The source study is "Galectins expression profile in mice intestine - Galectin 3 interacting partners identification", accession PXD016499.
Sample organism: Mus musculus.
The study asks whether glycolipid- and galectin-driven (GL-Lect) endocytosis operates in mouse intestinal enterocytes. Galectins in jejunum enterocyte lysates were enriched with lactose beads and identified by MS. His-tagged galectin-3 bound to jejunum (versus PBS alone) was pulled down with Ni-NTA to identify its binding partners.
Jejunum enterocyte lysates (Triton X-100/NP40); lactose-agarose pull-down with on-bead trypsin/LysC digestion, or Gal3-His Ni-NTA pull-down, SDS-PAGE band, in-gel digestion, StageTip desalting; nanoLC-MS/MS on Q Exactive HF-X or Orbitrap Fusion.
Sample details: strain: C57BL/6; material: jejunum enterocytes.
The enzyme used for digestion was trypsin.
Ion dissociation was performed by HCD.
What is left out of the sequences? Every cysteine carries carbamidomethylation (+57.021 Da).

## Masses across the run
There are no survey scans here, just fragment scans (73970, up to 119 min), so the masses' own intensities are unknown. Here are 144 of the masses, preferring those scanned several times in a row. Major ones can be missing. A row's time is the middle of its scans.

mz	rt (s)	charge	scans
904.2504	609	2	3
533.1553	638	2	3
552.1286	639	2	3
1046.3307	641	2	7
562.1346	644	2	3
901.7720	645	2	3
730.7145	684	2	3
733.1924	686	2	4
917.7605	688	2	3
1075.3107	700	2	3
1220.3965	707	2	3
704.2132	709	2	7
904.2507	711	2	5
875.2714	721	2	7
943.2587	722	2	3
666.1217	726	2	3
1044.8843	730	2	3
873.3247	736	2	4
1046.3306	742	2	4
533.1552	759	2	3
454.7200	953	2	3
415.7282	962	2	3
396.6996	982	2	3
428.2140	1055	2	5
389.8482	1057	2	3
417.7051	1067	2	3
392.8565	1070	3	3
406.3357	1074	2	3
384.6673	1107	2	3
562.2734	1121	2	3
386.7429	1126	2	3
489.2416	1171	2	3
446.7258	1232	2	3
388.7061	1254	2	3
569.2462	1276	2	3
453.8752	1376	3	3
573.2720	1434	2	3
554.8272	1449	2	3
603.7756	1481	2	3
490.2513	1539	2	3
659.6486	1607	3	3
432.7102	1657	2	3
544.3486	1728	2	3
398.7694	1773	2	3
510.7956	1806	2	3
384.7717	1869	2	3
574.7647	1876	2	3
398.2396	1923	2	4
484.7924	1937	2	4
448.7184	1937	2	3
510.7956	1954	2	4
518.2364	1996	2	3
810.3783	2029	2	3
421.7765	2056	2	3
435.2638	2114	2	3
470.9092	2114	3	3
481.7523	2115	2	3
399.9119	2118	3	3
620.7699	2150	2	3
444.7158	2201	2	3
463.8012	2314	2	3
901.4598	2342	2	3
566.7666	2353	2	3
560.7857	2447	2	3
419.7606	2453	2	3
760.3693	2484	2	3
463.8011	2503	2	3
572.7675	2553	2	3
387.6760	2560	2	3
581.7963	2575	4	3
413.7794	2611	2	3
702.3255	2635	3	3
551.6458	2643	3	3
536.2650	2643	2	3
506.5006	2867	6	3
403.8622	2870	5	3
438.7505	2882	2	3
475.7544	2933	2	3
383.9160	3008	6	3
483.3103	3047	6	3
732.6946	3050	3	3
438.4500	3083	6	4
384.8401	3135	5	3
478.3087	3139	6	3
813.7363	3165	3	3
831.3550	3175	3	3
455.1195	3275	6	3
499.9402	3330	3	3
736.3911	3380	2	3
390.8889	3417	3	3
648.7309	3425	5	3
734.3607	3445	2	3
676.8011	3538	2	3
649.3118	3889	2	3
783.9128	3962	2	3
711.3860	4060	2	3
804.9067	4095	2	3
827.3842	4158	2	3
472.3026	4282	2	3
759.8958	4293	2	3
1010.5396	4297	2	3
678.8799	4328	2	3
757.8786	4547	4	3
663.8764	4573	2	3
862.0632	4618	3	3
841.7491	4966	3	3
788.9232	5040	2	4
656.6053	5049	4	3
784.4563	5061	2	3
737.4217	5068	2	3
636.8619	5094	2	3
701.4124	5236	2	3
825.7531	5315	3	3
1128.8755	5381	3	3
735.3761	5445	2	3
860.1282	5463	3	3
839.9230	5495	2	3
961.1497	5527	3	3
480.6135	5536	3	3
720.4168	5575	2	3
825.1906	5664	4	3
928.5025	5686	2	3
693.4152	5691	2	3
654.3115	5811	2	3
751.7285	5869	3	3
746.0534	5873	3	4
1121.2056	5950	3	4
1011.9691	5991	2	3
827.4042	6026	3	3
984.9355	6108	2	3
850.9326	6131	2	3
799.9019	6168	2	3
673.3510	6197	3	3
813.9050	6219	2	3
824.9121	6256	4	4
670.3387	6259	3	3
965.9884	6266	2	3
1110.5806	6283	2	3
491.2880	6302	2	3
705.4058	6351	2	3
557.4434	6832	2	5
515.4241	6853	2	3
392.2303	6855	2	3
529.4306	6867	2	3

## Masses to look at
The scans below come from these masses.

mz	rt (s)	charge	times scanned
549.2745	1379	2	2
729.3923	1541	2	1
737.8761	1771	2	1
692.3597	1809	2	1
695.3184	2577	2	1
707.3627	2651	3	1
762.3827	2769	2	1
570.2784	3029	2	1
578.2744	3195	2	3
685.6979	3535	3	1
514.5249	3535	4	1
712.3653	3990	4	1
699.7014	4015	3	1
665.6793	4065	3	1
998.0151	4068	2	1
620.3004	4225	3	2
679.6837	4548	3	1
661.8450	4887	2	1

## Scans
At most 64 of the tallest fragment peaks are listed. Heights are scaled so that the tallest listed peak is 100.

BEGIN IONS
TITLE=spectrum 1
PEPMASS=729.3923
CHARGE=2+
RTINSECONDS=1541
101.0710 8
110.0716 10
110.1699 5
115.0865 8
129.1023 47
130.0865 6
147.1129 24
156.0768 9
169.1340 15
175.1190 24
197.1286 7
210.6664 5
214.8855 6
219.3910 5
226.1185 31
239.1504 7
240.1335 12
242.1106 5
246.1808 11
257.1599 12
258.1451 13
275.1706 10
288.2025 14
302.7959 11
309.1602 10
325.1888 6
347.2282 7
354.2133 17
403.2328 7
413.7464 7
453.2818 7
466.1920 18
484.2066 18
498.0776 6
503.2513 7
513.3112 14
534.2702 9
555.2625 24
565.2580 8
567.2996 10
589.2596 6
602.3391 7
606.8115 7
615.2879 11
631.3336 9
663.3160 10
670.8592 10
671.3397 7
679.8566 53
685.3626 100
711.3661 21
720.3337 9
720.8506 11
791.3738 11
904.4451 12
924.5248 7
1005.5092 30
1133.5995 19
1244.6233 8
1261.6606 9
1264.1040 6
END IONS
Shortlist:
* VPQKTIQEMQQK, probability 99%
Fragment assignments:
101.0710	immonium Q
129.1023	y1-H2O
130.0865	y1-NH3
147.1129	y1
169.1340	a2
197.1286	b2
257.1599	y2-H2O
258.1451	y2-NH3
275.1706	y2
325.1888	b3
354.2133	int PQK
403.2328	y3
453.2818	b4
503.2513	y8²⁺
534.2702	y4
567.2996	y9²⁺
631.3336	y10²⁺
663.3160	y5
670.8592	y11-H2O²⁺
671.3397	y11-NH3²⁺
679.8566	y11²⁺
791.3738	y6
904.4451	y7
924.5248	b8
1005.5092	y8
1133.5995	y9
1244.6233	y10-NH3
1261.6606	y10

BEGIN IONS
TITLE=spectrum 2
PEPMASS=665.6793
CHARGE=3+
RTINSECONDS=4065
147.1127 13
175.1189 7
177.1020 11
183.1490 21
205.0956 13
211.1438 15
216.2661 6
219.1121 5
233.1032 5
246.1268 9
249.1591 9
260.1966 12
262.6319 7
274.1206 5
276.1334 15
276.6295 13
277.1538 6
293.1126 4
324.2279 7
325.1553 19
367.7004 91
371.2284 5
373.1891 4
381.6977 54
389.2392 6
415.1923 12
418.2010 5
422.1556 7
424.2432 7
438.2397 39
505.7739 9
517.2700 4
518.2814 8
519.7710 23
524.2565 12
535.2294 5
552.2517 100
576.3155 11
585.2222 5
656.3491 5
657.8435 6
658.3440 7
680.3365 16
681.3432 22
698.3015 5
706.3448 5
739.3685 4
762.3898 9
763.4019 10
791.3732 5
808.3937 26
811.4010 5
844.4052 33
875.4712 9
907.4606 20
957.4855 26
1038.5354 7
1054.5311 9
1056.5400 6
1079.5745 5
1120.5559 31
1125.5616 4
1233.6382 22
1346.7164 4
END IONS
Shortlist:
* REEHPLLYLYYEELK, probability 99%
Fragment assignments:
147.1127	y1
183.1490	int PL-CO
211.1438	int PL
249.1591	int LY-CO
260.1966	y2
276.6295	b4²⁺
277.1538	int LY
293.1126	int YE
324.2279	int PLL
325.1553	b5²⁺
371.2284	y3-H2O
381.6977	b6²⁺
389.2392	y3
415.1923	b3
422.1556	int YEE
438.2397	b7²⁺
518.2814	y4
519.7710	b8²⁺
524.2565	a4
535.2294	b4-NH3
552.2517	b4
576.3155	b9²⁺
585.2222	int YYEE
657.8435	b10²⁺
658.3440	b10²⁺ isotope
681.3432	y5
762.3898	b6
844.4052	y6
875.4712	b7
957.4855	y7
1038.5354	b8
1120.5559	y8
1233.6382	y9
1346.7164	y10
Probably mixed in: GFAFVQYVNER [z=2] - y1 175.1189, b2 205.0956, b3 276.1334, y3 418.2010, y4 517.2700, y5 680.3365, y6 808.3937, y7 907.4606, y8 1054.5311, y9 1125.5616

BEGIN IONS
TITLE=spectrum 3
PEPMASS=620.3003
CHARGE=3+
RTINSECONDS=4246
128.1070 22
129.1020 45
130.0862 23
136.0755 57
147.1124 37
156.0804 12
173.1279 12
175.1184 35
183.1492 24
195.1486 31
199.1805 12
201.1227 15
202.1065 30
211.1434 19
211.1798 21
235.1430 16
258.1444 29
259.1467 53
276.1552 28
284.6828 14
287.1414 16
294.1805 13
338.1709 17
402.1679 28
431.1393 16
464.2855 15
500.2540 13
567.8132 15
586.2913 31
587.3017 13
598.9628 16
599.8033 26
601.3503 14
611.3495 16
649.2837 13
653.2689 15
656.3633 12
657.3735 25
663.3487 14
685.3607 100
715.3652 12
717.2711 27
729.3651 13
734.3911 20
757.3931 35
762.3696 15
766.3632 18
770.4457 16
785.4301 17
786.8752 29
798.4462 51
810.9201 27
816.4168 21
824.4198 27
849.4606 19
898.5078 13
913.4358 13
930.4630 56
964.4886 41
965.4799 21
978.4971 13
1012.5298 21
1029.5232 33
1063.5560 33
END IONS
Shortlist:
* (+26.02)-M(+15.99)LDAEDIVNTARPDEK, probability 85%
Fragment assignments:
129.1020	y1-H2O
130.0862	y1-NH3
147.1124	y1
258.1444	y2-H2O
259.1467	a2
276.1552	y2
287.1414	b2
338.1709	b3-CH4SO
402.1679	b3
431.1393	int DAED
598.9628	prec-CH4SO³⁺
715.3652	y6
717.2711	b6
729.3651	y13²⁺
766.3632	b7-CH4SO
786.8752	y14²⁺
816.4168	y7
913.4358	y8-NH3
930.4630	y8
1029.5232	y9

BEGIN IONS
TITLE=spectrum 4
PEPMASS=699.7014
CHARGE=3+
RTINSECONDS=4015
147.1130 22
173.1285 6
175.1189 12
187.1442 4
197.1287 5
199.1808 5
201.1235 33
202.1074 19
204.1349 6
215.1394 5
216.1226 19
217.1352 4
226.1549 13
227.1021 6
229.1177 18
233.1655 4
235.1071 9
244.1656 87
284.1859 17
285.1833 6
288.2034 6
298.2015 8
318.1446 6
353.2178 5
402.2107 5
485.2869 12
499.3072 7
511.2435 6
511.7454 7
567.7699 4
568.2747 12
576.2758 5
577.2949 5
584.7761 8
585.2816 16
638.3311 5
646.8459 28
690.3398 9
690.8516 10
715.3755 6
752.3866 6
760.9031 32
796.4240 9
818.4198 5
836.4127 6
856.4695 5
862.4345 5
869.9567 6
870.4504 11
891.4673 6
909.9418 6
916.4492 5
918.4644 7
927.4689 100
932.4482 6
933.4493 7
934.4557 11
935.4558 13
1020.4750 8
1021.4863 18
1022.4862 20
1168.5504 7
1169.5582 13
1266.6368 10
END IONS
Shortlist: unassigned

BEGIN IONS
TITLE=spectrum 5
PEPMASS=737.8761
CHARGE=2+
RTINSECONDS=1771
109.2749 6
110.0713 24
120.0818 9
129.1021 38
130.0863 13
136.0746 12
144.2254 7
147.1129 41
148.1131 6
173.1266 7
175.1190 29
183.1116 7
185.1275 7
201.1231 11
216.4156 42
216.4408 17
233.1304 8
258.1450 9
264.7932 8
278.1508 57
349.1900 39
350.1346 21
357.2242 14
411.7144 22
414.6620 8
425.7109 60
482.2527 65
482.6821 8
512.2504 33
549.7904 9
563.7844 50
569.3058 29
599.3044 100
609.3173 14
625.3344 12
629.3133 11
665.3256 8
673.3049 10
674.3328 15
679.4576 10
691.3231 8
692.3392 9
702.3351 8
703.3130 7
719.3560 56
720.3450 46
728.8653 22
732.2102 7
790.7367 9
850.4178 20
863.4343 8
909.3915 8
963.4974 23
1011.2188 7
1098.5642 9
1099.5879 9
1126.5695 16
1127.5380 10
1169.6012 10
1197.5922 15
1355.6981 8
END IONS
Shortlist:
* VTRPDSGHLYAMK, probability 99%
Fragment assignments:
110.0713	immonium H
129.1021	y1-H2O
130.0863	y1-NH3
136.0746	immonium Y
147.1129	y1
173.1266	a2
183.1116	b2-H2O
201.1231	b2
278.1508	y2
349.1900	y3
357.2242	b3
425.7109	b8²⁺
482.2527	b9²⁺
512.2504	y4
563.7844	b10²⁺
569.3058	b5
599.3044	b11²⁺
625.3344	y5
629.3133	y11-NH3²⁺
728.8653	prec-H2O²⁺
850.4178	b8
963.4974	b9
1098.5642	a10
1126.5695	b10
1169.6012	a11
1197.5922	b11

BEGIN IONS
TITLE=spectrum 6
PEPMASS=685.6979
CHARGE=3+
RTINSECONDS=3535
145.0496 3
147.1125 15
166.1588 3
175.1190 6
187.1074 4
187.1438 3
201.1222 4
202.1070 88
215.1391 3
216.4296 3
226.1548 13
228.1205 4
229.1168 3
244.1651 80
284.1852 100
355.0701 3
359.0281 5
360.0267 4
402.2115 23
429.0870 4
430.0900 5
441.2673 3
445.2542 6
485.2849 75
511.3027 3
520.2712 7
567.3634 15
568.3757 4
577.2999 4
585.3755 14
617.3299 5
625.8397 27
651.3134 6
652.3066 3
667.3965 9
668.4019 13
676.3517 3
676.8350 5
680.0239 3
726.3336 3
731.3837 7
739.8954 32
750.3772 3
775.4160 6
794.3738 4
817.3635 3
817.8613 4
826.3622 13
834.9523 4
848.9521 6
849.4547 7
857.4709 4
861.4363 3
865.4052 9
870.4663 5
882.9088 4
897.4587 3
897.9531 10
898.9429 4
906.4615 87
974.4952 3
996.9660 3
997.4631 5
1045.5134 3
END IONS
Shortlist:
* RQRPIHLSFDIDAFDPK, probability 90%
Fragment assignments:
147.1125	y1
226.1548	y2-H2O
244.1651	y2
441.2673	b3
577.2999	y5
617.3299	b10-NH3²⁺
625.8397	b10²⁺
680.0239	prec-NH3³⁺
731.3837	b12-NH3²⁺
739.8954	b12²⁺
750.3772	y13-H2O²⁺
775.4160	b13²⁺
848.9521	b14²⁺
849.4547	b14²⁺ isotope
897.4587	b15-H2O²⁺
897.9531	b15-NH3²⁺
906.4615	b15²⁺

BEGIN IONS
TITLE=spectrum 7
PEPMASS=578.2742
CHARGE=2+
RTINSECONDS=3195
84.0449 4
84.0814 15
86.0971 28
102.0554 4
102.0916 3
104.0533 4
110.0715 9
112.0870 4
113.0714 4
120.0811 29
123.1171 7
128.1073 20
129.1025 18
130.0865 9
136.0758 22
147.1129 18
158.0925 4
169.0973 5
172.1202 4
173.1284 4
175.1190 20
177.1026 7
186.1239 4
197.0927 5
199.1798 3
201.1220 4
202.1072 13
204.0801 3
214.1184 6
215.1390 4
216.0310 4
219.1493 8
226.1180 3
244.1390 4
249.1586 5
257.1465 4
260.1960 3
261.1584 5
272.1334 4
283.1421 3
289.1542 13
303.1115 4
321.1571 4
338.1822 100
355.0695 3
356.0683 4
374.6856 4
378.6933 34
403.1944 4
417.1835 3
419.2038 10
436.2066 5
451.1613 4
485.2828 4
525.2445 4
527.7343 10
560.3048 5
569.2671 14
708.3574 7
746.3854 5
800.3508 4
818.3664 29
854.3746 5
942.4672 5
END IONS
Shortlist:
* (+42.01)-LEDFRDYR, probability 85%
Fragment assignments:
84.0449	immonium E-H2O
86.0971	immonium L/I
102.0554	immonium E
112.0870	immonium R-NH3
120.0811	immonium F
128.1073	a1
136.0758	immonium Y
158.0925	y1-NH3
175.1190	y1
244.1390	int RD-CO
257.1465	a2
272.1334	int RD
321.1571	y2-NH3
338.1822	y2
378.6933	y5²⁺
419.2038	int DFR
436.2066	y6²⁺
569.2671	prec-H2O²⁺
800.3508	b6-H2O
818.3664	b6
854.3746	y6-NH3

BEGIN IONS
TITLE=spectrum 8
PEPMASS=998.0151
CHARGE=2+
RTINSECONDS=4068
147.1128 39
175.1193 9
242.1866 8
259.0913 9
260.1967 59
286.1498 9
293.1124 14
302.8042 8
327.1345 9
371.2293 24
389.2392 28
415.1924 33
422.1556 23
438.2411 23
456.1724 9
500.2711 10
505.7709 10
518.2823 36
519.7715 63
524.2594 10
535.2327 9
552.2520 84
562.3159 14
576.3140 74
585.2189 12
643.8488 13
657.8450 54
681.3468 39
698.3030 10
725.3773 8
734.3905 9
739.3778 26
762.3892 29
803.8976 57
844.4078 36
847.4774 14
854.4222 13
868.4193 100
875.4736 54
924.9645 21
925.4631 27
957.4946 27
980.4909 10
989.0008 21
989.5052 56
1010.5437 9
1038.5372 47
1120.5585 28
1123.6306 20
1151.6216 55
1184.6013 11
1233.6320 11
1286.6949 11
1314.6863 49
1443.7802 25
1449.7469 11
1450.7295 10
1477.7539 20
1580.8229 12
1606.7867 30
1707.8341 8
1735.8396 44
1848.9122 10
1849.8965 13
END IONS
The same neutral mass as scan 2, at another charge and at about the same time. Shared peaks include that scan's y2, y3, y4, y5, y6, y7, y8 and y9.
Shortlist:
* REEHPLLYLYYEELK, probability 99%
Fragment assignments:
147.1128	y1
242.1866	y2-H2O
259.0913	int EE
260.1967	y2
286.1498	b2
293.1124	int YE
327.1345	int YY
371.2293	y3-H2O
389.2392	y3
415.1924	b3
422.1556	int YEE
438.2411	b7²⁺
500.2711	y4-H2O
518.2823	y4
519.7715	b8²⁺
524.2594	a4
552.2520	b4
576.3140	b9²⁺
585.2189	int YYEE
657.8450	b10²⁺
681.3468	y5
734.3905	a6
739.3778	b11²⁺
762.3892	b6
803.8976	b12²⁺
844.4078	y6
847.4774	a7
868.4193	b13²⁺
875.4736	b7
924.9645	b14²⁺
925.4631	b14²⁺ isotope
957.4946	y7
989.0008	prec-H2O²⁺
989.5052	prec-NH3²⁺
1010.5437	a8
1038.5372	b8
1120.5585	y8
1123.6306	a9
1151.6216	b9
1233.6320	y9
1286.6949	a10
1314.6863	b10
1443.7802	y11
1449.7469	a11
1477.7539	b11
1580.8229	y12
1606.7867	b12
1707.8341	a13
1735.8396	b13
1848.9122	b14

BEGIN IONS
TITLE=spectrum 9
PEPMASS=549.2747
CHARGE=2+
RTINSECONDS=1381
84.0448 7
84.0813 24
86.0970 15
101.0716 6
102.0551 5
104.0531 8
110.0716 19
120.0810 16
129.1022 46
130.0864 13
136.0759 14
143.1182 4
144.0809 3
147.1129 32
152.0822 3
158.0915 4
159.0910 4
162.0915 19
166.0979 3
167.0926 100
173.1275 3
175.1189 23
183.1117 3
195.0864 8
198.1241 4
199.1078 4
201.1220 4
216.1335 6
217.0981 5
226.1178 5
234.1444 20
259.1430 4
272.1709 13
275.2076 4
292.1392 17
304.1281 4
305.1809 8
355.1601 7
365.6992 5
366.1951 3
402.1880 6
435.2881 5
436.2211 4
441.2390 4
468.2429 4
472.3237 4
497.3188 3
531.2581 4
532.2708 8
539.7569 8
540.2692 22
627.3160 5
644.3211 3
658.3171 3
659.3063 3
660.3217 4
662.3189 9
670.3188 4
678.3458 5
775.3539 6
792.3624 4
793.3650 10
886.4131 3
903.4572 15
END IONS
Shortlist: unassigned

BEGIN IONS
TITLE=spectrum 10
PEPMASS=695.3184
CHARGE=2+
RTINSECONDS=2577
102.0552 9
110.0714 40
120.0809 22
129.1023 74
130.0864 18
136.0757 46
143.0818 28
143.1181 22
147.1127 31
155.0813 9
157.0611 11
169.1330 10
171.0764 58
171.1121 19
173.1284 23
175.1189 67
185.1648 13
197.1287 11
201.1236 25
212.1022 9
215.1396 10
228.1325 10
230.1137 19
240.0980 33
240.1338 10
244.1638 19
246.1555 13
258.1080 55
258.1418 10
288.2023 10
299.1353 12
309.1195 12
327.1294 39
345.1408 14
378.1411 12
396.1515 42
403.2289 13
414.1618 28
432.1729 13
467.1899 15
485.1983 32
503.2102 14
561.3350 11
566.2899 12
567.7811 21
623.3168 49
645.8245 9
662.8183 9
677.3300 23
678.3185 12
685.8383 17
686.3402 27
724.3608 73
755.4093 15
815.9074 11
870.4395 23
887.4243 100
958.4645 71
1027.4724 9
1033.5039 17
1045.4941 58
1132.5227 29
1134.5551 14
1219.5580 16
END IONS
Shortlist:
* (+26.02)-SGSSSAYTGYVER, probability 90%
Fragment assignments:
102.0552	immonium E
136.0757	immonium Y
143.0818	a2
171.0764	b2
175.1189	y1
230.1137	a3
240.0980	b3-H2O
258.1080	b3
327.1294	b4-H2O
345.1408	b4
403.2289	y3
414.1618	b5-H2O
432.1729	b5
485.1983	b6-H2O
503.2102	b6
566.2899	y4
623.3168	y5
724.3608	y6
887.4243	y7
958.4645	y8
1045.4941	y9
1132.5227	y10
1219.5580	y11

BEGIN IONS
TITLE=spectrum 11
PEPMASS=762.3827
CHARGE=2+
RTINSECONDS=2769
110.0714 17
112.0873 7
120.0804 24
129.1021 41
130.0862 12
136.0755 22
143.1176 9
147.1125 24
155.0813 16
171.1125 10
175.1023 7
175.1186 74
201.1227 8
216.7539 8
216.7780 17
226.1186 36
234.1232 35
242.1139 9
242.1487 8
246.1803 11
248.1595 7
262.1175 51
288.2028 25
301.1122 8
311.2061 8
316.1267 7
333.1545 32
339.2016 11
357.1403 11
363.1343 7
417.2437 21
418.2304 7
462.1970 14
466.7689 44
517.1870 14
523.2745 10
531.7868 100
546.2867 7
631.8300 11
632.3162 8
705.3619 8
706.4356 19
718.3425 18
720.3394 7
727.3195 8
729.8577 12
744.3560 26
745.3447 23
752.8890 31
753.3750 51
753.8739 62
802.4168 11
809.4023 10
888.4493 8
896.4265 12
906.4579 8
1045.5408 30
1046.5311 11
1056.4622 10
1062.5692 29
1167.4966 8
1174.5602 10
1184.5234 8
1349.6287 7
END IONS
Shortlist:
* NFAEPGSDVYLRR, probability 98%
Fragment assignments:
112.0873	immonium R-NH3
120.0804	immonium F
136.0755	immonium Y
155.0813	int PG
175.1186	y1
234.1232	a2
242.1139	int PGS
262.1175	b2
316.1267	b3-NH3
333.1545	b3
357.1403	int PGSD
462.1970	b4
523.2745	y9-NH3²⁺
531.7868	y9²⁺
631.8300	y11²⁺
705.3619	y12²⁺
706.4356	y5
753.3750	prec-H2O²⁺
753.8739	prec-NH3²⁺
1045.5408	y9-NH3
1062.5692	y9

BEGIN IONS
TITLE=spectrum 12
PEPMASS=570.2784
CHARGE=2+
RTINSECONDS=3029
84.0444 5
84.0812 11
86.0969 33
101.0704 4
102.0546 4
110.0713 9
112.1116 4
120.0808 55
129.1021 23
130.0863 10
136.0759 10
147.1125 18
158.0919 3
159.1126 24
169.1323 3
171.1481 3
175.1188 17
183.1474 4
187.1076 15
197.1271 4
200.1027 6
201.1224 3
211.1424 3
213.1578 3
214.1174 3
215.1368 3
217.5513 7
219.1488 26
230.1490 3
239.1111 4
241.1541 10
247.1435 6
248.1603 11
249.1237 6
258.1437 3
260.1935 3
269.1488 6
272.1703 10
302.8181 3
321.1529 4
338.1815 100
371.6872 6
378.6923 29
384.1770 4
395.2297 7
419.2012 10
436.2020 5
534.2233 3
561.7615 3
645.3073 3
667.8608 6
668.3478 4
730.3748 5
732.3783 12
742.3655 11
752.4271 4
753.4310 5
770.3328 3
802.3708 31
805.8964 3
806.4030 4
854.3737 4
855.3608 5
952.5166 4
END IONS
Relative to scan 7, the neutral mass is about 15.99 Da lighter. Recurring here: that scan's y1, y2, y5²⁺ and y6²⁺. Shifted by that mass: scan 7's b6 to 802.3708.
Shortlist:
* (+26.02)-LEDFRDYR, probability 85%
Fragment assignments:
84.0444	immonium E-H2O
86.0969	immonium L/I
102.0546	immonium E
112.1116	a1
120.0808	immonium F
136.0759	immonium Y
158.0919	y1-NH3
175.1188	y1
241.1541	a2
269.1488	b2
321.1529	y2-NH3
338.1815	y2
378.6923	y5²⁺
384.1770	b3
419.2012	int DFR
436.2020	y6²⁺
561.7615	prec-NH3²⁺
802.3708	b6
854.3737	y6-NH3

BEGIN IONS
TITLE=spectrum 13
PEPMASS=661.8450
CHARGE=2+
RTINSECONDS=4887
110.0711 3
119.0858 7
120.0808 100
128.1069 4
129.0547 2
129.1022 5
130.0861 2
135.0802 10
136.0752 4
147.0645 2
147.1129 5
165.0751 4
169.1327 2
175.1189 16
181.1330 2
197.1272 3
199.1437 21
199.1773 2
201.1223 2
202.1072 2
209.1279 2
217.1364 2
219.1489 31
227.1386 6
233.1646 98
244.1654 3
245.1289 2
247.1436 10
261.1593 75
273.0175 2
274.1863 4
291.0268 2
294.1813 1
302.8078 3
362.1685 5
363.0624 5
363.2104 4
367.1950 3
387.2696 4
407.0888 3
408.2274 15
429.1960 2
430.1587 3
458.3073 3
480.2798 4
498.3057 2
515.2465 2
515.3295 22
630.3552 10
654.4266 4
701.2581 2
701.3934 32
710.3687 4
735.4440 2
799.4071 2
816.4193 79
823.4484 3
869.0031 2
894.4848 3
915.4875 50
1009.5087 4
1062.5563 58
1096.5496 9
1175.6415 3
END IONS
Shortlist:
* (+42.01)-ALSDALTELGYK, probability 40%
Fragment assignments:
129.1022	y1-H2O
130.0861	y1-NH3
136.0752	immonium Y
147.1129	y1
199.1437	a2
209.1279	b2-H2O
227.1386	b2
367.1950	y3
429.1960	b4
480.2798	y4
710.3687	y6
823.4484	y7
894.4848	y8
1009.5087	y9
1096.5496	y10

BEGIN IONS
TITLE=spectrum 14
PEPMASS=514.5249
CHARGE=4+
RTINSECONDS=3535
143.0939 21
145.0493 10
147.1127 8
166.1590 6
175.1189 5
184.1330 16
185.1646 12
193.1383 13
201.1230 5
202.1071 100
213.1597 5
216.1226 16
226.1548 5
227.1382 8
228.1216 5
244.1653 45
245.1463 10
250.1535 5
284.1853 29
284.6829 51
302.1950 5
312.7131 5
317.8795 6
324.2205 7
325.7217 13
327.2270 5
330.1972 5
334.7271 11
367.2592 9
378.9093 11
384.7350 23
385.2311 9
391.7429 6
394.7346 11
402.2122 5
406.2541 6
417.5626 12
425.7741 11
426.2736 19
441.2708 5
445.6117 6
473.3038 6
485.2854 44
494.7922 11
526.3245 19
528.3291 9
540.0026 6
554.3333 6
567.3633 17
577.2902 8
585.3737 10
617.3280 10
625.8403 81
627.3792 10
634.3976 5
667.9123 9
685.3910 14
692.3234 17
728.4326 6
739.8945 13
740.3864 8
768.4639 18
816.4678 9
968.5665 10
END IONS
The same neutral mass as scan 6, in a different charge state and at about the same time. Shared peaks include that scan's b3, b10²⁺, b12²⁺, y1 and y2.
Shortlist:
* RQRPIHLSFDIDAFDPK, probability 99%
Fragment assignments:
147.1127	y1
226.1548	y2-H2O
227.1382	y2-NH3
244.1653	y2
330.1972	b8³⁺
394.7346	b6²⁺
417.5626	b10³⁺
441.2708	b3
494.7922	b8²⁺
617.3280	b10-NH3²⁺
625.8403	b10²⁺
692.3234	y6
739.8945	b12²⁺

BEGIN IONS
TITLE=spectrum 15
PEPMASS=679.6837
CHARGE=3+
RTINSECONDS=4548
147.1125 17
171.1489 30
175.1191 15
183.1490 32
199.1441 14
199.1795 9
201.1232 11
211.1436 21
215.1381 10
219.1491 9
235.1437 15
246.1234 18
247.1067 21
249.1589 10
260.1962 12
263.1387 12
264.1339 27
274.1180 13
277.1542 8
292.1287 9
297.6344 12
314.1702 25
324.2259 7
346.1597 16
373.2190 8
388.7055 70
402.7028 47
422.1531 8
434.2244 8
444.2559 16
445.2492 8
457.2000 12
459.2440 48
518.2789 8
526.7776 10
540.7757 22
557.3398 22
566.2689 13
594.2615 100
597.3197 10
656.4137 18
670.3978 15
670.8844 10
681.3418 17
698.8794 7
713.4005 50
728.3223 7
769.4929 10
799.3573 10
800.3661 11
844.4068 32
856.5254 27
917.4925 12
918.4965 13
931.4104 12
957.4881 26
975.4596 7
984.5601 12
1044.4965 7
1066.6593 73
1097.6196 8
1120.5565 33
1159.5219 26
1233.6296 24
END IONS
Compared with scan 2, this peptide measures about 42.01 Da heavier. The peaks in common include that scan's y1, y2, y4, y5, y6, y7, y8 and y9. Moved by the same mass, divided by the ion's charge: scan 2's b3 to 457.2000, b4 to 594.2615, b4²⁺ to 297.6344, b5²⁺ to 346.1597, b6²⁺ to 402.7028.
Shortlist:
* (+42.01)-REEHPLLYLYYEELK, probability 80%
Fragment assignments:
147.1125	y1
260.1962	y2
297.6344	b4²⁺
324.2259	int PLL
346.1597	b5²⁺
402.7028	b6²⁺
422.1531	int YEE
457.2000	b3
459.2440	b7²⁺
518.2789	y4
540.7757	b8²⁺
566.2689	a4
594.2615	b4
597.3197	b9²⁺
681.3418	y5
844.4068	y6
917.4925	b7
918.4965	b7 isotope
957.4881	y7
1120.5565	y8
1233.6296	y9

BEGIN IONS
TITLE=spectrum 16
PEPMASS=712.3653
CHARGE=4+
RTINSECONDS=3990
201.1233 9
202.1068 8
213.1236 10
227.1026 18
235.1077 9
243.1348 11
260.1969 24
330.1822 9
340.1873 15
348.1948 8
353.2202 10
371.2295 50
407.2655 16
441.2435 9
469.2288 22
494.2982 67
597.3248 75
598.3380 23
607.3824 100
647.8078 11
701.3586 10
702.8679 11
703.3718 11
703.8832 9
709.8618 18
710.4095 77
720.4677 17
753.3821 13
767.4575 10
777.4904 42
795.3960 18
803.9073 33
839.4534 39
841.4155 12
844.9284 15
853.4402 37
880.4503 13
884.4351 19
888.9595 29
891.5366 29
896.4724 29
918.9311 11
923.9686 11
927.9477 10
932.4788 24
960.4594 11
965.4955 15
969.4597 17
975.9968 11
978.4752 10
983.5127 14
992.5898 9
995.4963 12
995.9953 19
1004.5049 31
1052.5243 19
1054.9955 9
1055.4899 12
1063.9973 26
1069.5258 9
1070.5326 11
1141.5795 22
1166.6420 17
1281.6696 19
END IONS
Shortlist:
* KIEPELEGSSAVTSHDSSTNGLISFIK, probability 99%
Fragment assignments:
201.1233	int VT
227.1026	int EP
235.1077	int SF
243.1348	int IE
260.1969	y2
330.1822	int ISF-H2O
340.1873	int IEP
348.1948	int ISF
353.2202	b3-H2O
371.2295	b3
407.2655	y3
469.2288	int IEPE
494.2982	y4
597.3248	b5
607.3824	y5
701.3586	y13-NH3²⁺
709.8618	y13²⁺
710.4095	b6
720.4677	y6
753.3821	y14²⁺
777.4904	y7
795.3960	y15-NH3²⁺
803.9073	y15²⁺
839.4534	b7
844.9284	y16-NH3²⁺
853.4402	y16²⁺
880.4503	y17-NH3²⁺
884.4351	b17²⁺
888.9595	y17²⁺
891.5366	y8
896.4724	b8
918.9311	b18-H2O²⁺
923.9686	y18-NH3²⁺
927.9477	b18²⁺
932.4788	y18²⁺
965.4955	b9-H2O
969.4597	b19-H2O²⁺
975.9968	y19²⁺
978.4752	b19²⁺
983.5127	b9
992.5898	y9
995.4963	y20-H2O²⁺
995.9953	y20-NH3²⁺
1004.5049	y20²⁺
1052.5243	b10-H2O
1054.9955	b21-H2O²⁺
1055.4899	b21-NH3²⁺
1063.9973	b21²⁺
1070.5326	b10
1141.5795	b11
1166.6420	y11
1281.6696	y12

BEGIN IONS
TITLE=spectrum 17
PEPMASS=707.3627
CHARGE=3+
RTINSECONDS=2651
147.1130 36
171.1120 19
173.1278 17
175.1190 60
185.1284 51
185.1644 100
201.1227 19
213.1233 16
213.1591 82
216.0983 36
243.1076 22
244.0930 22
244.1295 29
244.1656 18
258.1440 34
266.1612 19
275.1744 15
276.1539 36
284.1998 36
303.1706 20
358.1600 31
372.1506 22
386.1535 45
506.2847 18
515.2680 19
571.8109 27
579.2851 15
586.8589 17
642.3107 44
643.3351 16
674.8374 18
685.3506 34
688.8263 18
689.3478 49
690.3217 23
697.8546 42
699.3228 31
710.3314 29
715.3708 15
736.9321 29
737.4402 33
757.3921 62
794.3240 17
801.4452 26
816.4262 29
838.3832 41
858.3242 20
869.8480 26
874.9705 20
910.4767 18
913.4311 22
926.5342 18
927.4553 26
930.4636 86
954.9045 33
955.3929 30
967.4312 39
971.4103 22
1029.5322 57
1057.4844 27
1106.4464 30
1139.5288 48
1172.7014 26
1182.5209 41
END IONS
Shortlist:
* GAGDAM(+15.99)EN(+0.98)GKPGPVQVVLVHK, probability 70%
Fragment assignments:
147.1130	y1
266.1612	y2-H2O
372.1506	b5
586.8589	y11²⁺
736.9321	y14²⁺
737.4402	y14²⁺ isotope
801.4452	y15²⁺
874.9705	y16²⁺
910.4767	y17²⁺
1172.7014	y11

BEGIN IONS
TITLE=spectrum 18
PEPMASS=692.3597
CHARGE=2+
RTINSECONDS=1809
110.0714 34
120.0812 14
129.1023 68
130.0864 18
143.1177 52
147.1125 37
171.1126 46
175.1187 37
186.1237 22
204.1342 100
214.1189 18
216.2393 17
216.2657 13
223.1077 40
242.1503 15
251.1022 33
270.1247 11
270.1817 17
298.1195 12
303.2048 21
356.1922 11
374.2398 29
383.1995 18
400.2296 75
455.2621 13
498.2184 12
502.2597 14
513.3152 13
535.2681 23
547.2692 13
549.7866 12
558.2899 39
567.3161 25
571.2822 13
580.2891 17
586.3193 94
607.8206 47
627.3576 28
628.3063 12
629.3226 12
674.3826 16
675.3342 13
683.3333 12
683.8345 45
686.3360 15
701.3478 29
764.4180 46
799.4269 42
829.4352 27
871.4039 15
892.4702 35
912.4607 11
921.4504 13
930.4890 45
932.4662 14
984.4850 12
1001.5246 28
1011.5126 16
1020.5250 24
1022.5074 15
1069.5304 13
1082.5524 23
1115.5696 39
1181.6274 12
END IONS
Shortlist:
* SYLQQHNIPQR, probability 99%
Fragment assignments:
110.0714	immonium H
175.1187	y1
223.1077	a2
251.1022	b2
383.1995	y3-NH3
400.2296	y3
502.2597	y8-NH3²⁺
513.3152	y4
567.3161	y9²⁺
627.3576	y5
683.8345	prec-NH3²⁺
764.4180	y6
871.4039	b7
892.4702	y7
984.4850	b8
1020.5250	y8
Probably mixed in: GIVNATKDPDAVGK [z=2] - y1 147.1125, b2 171.1126, y2 204.1342, b3 270.1817, y3 303.2048, y4 374.2398, b5 455.2621, y6 586.3193, y7 701.3478, b8 799.4269, y8 829.4352, y9 930.4890, y10 1001.5246, b10 1011.5126, b11 1082.5524, y11 1115.5696

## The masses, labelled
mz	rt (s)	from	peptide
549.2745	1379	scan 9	unknown
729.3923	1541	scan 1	VPQKTIQEMQQK
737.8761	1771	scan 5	VTRPDSGHLYAMK
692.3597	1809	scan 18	SYLQQHNIPQR
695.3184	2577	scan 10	(+26.02)-SGSSSAYTGYVER
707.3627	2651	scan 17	GAGDAM(+15.99)EN(+0.98)GKPGPVQVVLVHK (uncertain)
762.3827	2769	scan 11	NFAEPGSDVYLRR
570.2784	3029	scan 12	(+26.02)-LEDFRDYR
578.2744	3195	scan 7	(+42.01)-LEDFRDYR
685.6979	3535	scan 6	RQRPIHLSFDIDAFDPK
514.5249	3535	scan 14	RQRPIHLSFDIDAFDPK
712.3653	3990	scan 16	KIEPELEGSSAVTSHDSSTNGLISFIK
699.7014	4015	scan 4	unknown
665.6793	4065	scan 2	REEHPLLYLYYEELK
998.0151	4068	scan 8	REEHPLLYLYYEELK
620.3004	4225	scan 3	(+26.02)-M(+15.99)LDAEDIVNTARPDEK
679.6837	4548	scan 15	(+42.01)-REEHPLLYLYYEELK (uncertain)
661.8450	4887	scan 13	(+42.01)-ALSDALTELGYK (only a guess)